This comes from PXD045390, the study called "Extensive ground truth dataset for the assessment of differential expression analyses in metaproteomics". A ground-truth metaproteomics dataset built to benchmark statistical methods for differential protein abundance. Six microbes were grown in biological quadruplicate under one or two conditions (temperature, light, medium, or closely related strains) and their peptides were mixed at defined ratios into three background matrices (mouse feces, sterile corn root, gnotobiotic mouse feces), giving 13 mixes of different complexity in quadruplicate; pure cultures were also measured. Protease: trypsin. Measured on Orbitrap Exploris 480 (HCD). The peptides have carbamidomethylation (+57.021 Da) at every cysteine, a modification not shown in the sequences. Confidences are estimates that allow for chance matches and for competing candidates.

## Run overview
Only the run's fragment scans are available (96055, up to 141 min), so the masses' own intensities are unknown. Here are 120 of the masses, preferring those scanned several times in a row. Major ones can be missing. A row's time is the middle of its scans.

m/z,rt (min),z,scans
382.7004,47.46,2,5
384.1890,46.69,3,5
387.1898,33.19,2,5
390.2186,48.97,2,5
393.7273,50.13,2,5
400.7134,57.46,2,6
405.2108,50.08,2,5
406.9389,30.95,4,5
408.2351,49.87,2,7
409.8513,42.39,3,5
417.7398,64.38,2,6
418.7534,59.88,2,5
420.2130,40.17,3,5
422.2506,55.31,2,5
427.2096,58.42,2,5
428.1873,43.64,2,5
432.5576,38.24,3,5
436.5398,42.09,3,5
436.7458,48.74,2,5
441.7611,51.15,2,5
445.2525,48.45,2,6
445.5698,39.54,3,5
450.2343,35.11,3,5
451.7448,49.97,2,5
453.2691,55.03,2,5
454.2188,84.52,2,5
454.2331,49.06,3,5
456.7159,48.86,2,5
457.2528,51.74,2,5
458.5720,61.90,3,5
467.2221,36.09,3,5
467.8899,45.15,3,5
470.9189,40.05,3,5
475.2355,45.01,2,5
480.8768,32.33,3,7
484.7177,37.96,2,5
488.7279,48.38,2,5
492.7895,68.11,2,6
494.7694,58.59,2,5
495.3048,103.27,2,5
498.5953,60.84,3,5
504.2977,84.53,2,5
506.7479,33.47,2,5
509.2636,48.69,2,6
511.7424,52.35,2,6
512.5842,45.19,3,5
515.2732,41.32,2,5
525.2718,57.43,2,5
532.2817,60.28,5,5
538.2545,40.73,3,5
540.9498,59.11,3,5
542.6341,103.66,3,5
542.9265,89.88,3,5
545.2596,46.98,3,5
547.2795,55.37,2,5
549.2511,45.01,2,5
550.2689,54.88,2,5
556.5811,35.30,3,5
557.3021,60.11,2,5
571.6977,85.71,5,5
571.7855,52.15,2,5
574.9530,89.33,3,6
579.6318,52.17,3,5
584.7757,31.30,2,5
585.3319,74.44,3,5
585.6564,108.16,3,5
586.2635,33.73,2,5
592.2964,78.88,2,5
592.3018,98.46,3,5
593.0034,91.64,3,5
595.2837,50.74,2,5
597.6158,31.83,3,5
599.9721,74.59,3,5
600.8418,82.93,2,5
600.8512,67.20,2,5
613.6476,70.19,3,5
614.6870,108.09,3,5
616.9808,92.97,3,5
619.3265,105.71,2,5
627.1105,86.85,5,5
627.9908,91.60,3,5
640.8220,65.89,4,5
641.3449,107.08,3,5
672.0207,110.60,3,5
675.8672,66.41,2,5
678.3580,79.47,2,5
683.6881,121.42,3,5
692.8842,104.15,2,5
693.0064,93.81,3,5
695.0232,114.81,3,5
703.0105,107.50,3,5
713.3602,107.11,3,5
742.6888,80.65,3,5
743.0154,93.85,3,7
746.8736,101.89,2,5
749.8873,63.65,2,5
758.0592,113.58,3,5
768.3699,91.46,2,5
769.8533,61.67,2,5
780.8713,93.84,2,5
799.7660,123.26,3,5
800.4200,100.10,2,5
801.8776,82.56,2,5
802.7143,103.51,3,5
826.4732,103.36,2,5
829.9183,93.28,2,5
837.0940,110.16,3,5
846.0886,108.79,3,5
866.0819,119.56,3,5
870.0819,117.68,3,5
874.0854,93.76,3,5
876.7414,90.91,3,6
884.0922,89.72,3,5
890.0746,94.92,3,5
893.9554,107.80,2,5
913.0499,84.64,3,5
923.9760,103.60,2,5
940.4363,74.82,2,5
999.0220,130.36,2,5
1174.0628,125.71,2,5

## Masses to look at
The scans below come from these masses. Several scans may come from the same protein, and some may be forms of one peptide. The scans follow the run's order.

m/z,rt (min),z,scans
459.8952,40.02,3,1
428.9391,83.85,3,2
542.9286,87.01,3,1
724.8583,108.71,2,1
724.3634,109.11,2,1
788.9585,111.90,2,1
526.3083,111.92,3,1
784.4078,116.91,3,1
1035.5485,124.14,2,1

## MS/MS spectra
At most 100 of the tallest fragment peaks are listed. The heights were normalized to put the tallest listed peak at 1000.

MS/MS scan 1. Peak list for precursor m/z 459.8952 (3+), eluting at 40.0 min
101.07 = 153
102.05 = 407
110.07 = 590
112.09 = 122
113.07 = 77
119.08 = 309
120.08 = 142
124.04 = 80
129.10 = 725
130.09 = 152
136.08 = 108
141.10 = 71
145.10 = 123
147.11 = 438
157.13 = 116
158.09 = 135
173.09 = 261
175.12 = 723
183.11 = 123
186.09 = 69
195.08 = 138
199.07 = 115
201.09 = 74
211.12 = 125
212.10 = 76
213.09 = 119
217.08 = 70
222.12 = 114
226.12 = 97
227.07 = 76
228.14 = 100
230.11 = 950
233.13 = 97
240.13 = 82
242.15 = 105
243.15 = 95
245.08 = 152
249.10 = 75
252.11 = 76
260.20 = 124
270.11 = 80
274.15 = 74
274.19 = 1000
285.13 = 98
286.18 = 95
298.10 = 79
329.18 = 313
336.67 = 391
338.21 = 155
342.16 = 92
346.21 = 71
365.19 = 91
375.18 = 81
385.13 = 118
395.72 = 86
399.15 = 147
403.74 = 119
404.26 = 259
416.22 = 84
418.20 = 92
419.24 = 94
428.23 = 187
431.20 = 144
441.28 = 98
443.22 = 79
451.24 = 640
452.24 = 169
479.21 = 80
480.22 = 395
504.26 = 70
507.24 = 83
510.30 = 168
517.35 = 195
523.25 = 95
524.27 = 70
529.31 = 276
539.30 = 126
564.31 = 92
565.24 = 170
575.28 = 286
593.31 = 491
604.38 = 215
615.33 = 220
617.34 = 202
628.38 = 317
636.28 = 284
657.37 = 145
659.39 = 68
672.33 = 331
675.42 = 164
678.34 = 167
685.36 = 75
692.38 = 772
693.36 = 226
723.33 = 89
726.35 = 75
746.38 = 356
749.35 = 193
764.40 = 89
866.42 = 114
Annotated peaks: y1 +R at 175.12, y2 +V at 274.19, y5 +DAD at 575.28, y6 +P at 672.33, y6++ at 336.67, y8 +GH at 866.42, y9++ +F at 507.24, b2 +LN at 228.14, b3 +H at 365.19, y1-NH3 at 158.09, y4-NH3 at 443.22, internal HFG at 342.16, internal PDAD at 399.15, H immonium at 110.07, R-NH3 immonium at 112.09, F immonium at 120.08
Candidates, best first: {"LNHFGHPDADVR": "high, 99%"}

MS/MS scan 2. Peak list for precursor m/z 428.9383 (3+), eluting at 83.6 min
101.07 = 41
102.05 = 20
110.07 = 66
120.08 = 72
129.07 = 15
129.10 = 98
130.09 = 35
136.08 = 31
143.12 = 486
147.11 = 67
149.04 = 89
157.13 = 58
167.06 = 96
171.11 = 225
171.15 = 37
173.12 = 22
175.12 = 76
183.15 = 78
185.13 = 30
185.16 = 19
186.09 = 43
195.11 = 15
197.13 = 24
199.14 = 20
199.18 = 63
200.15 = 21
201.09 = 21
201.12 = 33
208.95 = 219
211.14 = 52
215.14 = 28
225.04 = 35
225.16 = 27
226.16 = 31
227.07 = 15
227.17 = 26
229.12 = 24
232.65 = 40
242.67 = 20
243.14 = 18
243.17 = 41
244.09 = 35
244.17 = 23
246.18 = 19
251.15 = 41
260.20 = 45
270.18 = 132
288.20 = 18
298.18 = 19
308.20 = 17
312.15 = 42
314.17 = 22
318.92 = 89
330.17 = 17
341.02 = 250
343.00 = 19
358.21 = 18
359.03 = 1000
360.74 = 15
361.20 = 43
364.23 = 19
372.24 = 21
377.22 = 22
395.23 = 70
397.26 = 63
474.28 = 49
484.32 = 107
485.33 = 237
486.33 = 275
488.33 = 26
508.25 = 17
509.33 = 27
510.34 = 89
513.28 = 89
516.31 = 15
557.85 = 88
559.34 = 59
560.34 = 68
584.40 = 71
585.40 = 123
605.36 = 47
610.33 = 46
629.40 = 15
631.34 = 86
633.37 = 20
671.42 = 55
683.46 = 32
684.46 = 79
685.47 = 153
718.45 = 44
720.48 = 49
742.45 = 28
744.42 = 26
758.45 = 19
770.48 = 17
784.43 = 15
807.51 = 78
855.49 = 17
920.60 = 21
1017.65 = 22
Annotated peaks: y1 +K at 147.11, y2 +I at 260.20, y3 +H at 397.26, y4 +I at 510.34, y6 +PI at 720.48, y6++ at 360.74, y7 +S at 807.51, y8 +I at 920.60, y9 +P at 1017.65, y9++ at 509.33, y10++ +P at 557.85, y10+++ at 372.24, b2 +AV at 171.11, y1-H2O at 129.10, y1-NH3 at 130.09, y2-NH3 at 243.17, a2 at 143.12, internal PIS at 298.18, internal PPI at 308.20, internal IIH at 364.23, internal PPIS at 395.23, internal PPISPI at 605.36, H immonium at 110.07
Candidates, best first: {"AVPPISPIIHIK": "high, 99%"}

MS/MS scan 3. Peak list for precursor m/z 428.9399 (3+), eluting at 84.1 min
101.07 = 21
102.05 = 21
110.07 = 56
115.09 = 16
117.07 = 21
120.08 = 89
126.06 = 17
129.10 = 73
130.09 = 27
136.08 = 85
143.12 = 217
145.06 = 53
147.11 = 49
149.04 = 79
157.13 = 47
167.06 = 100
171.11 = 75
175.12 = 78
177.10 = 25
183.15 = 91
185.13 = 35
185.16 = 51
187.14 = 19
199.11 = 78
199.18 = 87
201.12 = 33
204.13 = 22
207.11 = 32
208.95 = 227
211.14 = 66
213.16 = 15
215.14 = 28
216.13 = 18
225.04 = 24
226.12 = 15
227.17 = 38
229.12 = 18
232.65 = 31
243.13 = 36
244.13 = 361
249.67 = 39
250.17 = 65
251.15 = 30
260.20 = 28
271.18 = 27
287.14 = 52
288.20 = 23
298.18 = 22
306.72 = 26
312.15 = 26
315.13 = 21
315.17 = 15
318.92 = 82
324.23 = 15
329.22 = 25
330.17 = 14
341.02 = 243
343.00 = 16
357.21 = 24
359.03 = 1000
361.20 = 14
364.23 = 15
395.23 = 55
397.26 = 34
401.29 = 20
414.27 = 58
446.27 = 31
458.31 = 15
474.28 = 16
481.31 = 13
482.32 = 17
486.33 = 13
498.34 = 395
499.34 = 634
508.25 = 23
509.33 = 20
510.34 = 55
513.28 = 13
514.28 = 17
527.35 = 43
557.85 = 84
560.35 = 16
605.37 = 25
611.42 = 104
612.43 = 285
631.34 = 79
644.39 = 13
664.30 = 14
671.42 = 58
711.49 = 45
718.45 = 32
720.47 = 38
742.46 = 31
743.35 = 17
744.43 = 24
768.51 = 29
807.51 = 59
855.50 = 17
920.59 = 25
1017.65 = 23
Same precursor as scan 2 and at about the same time. Shared peaks include that scan's y3, y4, y6, y7, y8, y9, y9++ and y10++.
Annotated peaks: y1 +K at 147.11, y2 +I at 260.20, y3 +H at 397.26, y4 +I at 510.34, y6 +PI at 720.47, y7 +S at 807.51, y8 +I at 920.59, y9 +P at 1017.65, y9++ at 509.33, y10++ +P at 557.85, b2 +AV at 171.11, y1-H2O at 129.10, y1-NH3 at 130.09, a2 at 143.12, H immonium at 110.07
Candidates, best first: {"AVPPISPIIHIK": "fairly high, 90%"}

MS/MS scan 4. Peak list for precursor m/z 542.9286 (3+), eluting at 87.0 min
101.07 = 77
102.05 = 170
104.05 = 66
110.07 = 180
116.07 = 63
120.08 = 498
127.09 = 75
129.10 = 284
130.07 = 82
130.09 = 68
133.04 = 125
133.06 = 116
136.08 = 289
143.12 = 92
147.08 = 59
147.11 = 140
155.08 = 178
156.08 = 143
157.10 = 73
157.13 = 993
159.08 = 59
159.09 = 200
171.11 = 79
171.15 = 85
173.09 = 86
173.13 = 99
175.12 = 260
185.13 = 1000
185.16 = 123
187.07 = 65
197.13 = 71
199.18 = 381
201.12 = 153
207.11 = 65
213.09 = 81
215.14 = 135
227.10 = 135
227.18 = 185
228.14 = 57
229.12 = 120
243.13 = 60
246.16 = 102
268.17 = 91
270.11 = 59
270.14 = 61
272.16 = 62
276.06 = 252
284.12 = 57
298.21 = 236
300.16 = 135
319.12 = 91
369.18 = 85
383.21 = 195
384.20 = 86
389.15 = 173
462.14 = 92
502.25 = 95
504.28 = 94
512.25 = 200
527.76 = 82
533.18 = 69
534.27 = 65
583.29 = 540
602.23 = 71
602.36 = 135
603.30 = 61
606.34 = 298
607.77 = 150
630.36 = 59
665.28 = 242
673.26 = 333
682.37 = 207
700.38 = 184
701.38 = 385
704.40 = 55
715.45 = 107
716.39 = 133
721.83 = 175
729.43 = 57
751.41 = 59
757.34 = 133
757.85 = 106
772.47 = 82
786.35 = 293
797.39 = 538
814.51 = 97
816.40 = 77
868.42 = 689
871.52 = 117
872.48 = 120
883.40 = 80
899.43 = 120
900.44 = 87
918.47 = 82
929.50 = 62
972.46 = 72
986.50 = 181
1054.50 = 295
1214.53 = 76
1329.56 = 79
Annotated peaks: y1 +R at 175.12, y2 +A at 246.16, y4 +EH at 512.25, y5 +A at 583.29, y6 +V at 682.37, y7 +D at 797.39, y8 +A at 868.42, y9 +W at 1054.50, y9++ at 527.76, y10 +C at 1214.53, y10++ at 607.77, y11 +D at 1329.56, y11++ at 665.28, y12++ +I at 721.83, y13++ +A at 757.34, b2 +IA at 185.13, b3 +I at 298.21, a2 at 157.13, internal AID at 300.16, internal IDC at 389.15, internal DCW at 462.14, internal DCWA at 533.18, E immonium at 102.05, H immonium at 110.07, C(cam) immonium at 133.04, W immonium at 159.09
Candidates, best first: {"IAIDCWADVAEHAR": "high, 99%"}
Probably co-isolated: ALIIADMEAH, 2+, precursor 542.28. Ions: y1 at 156.08, y5 at 602.23, y6 at 673.26, y7 at 786.35, y8 at 899.43

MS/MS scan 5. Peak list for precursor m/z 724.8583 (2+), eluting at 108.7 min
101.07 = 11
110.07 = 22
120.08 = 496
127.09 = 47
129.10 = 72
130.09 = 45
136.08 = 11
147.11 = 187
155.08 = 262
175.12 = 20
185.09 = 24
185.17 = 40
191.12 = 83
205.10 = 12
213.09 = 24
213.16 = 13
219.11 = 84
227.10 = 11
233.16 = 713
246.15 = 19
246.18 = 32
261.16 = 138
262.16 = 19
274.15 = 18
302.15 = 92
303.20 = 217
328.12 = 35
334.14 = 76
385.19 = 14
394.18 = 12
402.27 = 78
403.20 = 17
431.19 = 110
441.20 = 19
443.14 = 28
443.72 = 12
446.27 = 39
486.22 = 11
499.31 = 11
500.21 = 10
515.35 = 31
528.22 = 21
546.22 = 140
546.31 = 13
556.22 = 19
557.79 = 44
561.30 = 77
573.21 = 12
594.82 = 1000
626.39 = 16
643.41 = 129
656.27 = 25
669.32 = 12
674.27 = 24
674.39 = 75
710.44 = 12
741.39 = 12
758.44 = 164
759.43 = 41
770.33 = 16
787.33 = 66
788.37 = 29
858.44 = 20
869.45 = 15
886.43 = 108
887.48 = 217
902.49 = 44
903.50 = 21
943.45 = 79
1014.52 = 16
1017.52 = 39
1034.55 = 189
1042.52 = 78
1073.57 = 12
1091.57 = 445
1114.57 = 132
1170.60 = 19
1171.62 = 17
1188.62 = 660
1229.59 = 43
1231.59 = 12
Annotated peaks: y1 +R at 175.12, y2 +A at 246.15, y4 +TV at 446.27, y5 +D at 561.30, y6 +I at 674.39, y8 +DL at 902.49, y9 +D at 1017.52, y10 +P at 1114.57, y10++ at 557.79, y11 +D at 1229.59, b2 +FA at 219.11, b3 +D at 334.14, b4 +P at 431.19, b5 +D at 546.22, a2 at 191.12, a4 at 403.20, internal DPD at 328.12, internal PDDL at 441.20, internal DPDD at 443.14, F immonium at 120.08
Candidates, best first: {"FADPDDLIDTVAR as its M+1 isotope": "high, 99%"}

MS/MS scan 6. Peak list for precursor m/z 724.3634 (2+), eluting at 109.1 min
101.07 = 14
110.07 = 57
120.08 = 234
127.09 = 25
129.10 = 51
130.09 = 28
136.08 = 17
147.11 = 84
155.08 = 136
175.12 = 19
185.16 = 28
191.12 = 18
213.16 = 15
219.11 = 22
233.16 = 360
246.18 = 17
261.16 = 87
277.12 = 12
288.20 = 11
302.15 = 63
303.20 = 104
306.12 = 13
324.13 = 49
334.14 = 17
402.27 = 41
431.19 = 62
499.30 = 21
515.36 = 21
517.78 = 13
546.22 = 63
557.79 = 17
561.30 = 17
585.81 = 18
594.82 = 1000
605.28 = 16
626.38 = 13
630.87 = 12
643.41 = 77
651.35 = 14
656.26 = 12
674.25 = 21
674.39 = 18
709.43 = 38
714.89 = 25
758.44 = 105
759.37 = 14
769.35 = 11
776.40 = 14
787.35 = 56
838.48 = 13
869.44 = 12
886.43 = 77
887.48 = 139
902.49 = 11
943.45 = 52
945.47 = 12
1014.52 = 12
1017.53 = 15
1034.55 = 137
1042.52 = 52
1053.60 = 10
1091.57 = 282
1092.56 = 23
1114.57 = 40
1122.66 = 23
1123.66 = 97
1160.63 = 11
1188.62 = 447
Annotated peaks: y1 +R at 175.12, y5 at 561.30, y6 +I at 674.39, y8 +DL at 902.49, y9 +D at 1017.53, y10 +P at 1114.57, y10++ at 557.79, b2 +FA at 219.11, b3 +D at 334.14, b4 +P at 431.19, b5 +D at 546.22, a2 at 191.12, F immonium at 120.08
Candidates, best first: {"FADPDDLIDTVAR": "fairly high, 90%"}
Probably co-isolated: FIPGFEDQLVGVK, 2+, precursor 724.89. Ions: y1 at 147.11, y2 at 246.18, b2 at 261.16, y3 at 303.20, y4 at 402.27, y5 at 515.36, y6 at 643.41, y7 at 758.44, y8 at 887.48, y9 at 1034.55, y10 at 1091.57, y11 at 1188.62

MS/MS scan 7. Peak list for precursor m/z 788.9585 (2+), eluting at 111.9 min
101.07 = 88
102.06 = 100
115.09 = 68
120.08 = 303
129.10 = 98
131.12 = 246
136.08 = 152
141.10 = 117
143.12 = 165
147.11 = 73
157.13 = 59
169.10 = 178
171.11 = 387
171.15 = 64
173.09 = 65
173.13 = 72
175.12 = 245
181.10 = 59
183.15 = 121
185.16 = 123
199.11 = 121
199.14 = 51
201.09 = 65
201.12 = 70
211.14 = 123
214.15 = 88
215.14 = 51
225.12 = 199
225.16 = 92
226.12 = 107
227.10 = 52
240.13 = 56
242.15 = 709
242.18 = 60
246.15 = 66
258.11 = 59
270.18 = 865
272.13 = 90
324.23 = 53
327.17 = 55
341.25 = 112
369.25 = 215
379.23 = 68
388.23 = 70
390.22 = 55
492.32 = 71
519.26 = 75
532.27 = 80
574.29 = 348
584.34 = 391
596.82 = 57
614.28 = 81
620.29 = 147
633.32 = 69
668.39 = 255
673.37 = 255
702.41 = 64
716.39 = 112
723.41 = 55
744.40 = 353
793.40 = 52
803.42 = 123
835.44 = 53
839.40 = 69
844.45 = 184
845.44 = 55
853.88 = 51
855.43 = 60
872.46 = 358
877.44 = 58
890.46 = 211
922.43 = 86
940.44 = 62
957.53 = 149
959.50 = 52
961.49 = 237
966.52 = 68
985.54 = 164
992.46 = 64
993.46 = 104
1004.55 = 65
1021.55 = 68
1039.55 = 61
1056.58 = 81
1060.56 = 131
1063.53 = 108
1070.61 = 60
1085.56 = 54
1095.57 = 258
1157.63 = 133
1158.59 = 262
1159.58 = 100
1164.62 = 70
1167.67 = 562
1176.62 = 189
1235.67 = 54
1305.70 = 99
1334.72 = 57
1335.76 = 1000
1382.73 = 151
Annotated peaks: y1 +K at 147.11, y6 at 532.27, y8 +AL at 716.39, y9 +Q at 844.45, y10 +L at 957.53, y11 +L at 1070.61, y12 +P at 1167.67, y12++ at 584.34, y14 +PA at 1335.76, y14++ at 668.39, b2 +IQ at 242.15, y1-H2O at 129.10, y2-NH3 at 201.12, y15-H2O++ at 723.41, b2-NH3 at 225.12, a2 at 214.15, internal AEG at 258.11, internal PLL at 324.23, internal PAPL at 379.23, internal PAPLL at 492.32, Q immonium at 101.07, E immonium at 102.06
Candidates, best first: {"IQPAPLLQALAEGGAK": "high, 99%"}
Probably co-isolated: LVRPEELEEPLVASGLEITDR, 3+, precursor 789.09. Ions: y1 at 175.12, y5 at 633.32, y8 at 890.46, y9 at 961.49, y10 at 1060.56, b9 at 1095.57

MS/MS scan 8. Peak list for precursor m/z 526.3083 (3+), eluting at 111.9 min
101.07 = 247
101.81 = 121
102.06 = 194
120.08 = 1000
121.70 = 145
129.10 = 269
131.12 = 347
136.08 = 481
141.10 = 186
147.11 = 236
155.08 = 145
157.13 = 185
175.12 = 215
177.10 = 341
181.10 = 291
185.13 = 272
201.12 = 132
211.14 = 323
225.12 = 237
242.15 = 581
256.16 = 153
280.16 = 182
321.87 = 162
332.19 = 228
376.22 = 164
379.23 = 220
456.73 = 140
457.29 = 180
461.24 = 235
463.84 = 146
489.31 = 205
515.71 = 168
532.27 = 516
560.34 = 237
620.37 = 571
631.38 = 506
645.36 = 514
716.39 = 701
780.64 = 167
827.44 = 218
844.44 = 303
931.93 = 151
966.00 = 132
The same neutral mass as scan 7, in a different charge state and at about the same time. Shared peaks include scan 7's b2, y1, y6, y8 and y9.
Annotated peaks: y1 +K at 147.11, y4 +GGA at 332.19, y5 +E at 461.24, y6 +A at 532.27, y7 +L at 645.36, y8 +A at 716.39, y9 +Q at 844.44, b2 +IQ at 242.15, b6 at 620.37, y1-H2O at 129.10, y2-NH3 at 201.12, b2-NH3 at 225.12, internal PAPL at 379.23, Q immonium at 101.07, E immonium at 102.06
Candidates, best first: {"IQPAPLLQALAEGGAK": "high, 99%"}

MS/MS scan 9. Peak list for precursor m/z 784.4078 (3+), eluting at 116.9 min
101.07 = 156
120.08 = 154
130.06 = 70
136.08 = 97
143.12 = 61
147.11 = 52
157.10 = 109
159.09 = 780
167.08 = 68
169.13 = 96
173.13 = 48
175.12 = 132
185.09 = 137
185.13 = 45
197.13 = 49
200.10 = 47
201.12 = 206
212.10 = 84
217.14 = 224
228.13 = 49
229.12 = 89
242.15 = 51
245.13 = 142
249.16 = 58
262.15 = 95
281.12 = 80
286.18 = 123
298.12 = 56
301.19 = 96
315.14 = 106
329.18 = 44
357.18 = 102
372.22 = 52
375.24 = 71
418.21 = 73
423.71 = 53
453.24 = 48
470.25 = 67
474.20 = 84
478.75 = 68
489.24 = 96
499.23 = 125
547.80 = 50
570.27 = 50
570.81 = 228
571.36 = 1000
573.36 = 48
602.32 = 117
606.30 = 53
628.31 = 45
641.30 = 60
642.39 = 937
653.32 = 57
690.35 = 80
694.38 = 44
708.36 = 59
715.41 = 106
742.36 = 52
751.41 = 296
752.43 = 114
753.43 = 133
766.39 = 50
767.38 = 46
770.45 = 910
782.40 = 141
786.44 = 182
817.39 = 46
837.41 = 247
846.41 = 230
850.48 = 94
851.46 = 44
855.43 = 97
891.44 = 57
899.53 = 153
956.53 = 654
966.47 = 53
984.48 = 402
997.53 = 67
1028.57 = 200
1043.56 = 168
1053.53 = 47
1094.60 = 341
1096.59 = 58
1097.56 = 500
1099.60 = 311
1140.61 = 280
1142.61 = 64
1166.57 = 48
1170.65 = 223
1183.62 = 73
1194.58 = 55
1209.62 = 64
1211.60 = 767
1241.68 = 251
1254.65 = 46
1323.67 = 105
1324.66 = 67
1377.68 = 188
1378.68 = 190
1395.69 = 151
Annotated peaks: y1 +R at 175.12, y2 +S at 262.15, y3 +I at 375.24, y5 +PV at 571.36, y5++ at 286.18, y6 +A at 642.39, y7 +Q at 770.45, y8 +W at 956.53, y9 +S at 1043.56, y10 +P at 1140.61, y10++ at 570.81, y11 +N at 1254.65, b2 +DL at 229.12, b3 +Q at 357.18, b4 +L at 470.25, b6 +TH at 708.36, b7 +E at 837.41, b8 +F at 984.48, b9 +I at 1097.56, b10 +N at 1211.60, b10++ at 606.30, b12 +PS at 1395.69, y7-NH3 at 753.43, y18-NH3++ at 1053.53, b4-NH3 at 453.24, b6-H2O at 690.35, b8-H2O at 966.47, b10-NH3 at 1194.58, b12-H2O at 1377.68, b12-NH3 at 1378.68, b14-H2O++ at 846.41, a2 at 201.12, a3 at 329.18, a10 at 1183.62, internal PS-CO at 157.10, internal PS-H2O at 167.08, internal PV-CO at 169.13, internal PS at 185.09, internal PV at 197.13, internal QA at 200.10, internal NP at 212.10, internal IN at 228.13, internal LQ at 242.15, internal WQ at 315.14, internal PSWQ at 499.23, internal PSWQA at 570.27, Q immonium at 101.07, F immonium at 120.08, W immonium at 159.09
Candidates, best first: {"DLQLTHEFINPSWQAPVISR": "high, 99%"}

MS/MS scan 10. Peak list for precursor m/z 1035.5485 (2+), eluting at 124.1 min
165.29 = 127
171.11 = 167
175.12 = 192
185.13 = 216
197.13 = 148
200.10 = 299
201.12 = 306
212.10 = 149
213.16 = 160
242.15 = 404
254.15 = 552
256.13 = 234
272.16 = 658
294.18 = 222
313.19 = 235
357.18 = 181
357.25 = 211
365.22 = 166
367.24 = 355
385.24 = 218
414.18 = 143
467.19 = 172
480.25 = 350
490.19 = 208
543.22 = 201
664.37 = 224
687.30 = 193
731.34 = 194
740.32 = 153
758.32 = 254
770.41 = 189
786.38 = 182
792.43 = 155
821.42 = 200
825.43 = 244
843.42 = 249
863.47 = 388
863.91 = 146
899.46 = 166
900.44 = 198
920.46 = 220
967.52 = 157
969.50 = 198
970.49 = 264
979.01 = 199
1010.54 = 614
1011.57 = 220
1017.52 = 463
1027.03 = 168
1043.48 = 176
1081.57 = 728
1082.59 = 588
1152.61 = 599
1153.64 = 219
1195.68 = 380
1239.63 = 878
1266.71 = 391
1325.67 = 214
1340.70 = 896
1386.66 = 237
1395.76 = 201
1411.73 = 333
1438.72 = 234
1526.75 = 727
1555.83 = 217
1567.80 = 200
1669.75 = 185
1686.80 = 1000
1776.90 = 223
Annotated peaks: -
Candidates, best first: not identified
A peptide near this m/z would explain some peaks: GLTICDATSAAFAQALDFAK, 2+, precursor 1036.01. Ions: b2 at 171.11, b3 at 272.16, y3 at 365.22, b4 at 385.24, y4 at 480.25, b7 at 731.34, y7 at 792.43, y8 at 863.47, y10 at 1081.57, y11 at 1152.61, y12 at 1239.63, y15 at 1526.75

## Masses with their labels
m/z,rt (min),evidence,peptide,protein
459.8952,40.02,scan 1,LNHFGHPDADVR,eryC
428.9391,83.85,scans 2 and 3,AVPPISPIIHIK,eryC
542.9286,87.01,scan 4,IAIDCWADVAEHAR,eryC
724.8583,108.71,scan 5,FADPDDLIDTVAR as its M+1 isotope,eryC
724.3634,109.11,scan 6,FADPDDLIDTVAR,eryC
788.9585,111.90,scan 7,IQPAPLLQALAEGGAK,eryC
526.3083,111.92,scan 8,IQPAPLLQALAEGGAK,eryC
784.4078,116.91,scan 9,DLQLTHEFINPSWQAPVISR,eryC
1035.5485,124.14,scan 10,unknown,-

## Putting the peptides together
- Scans 1, 2, 3, 4, 5, 6, 7, 8 and 9: 6 peptides of Erythulose phosphate dehydrogenase (eryC, Q1M4Q3, Rhizobium johnstonii). These scans cover residues 16-28, 34-53, 80-91, 137-150, 218-229 and 251-266 of its 310 residues.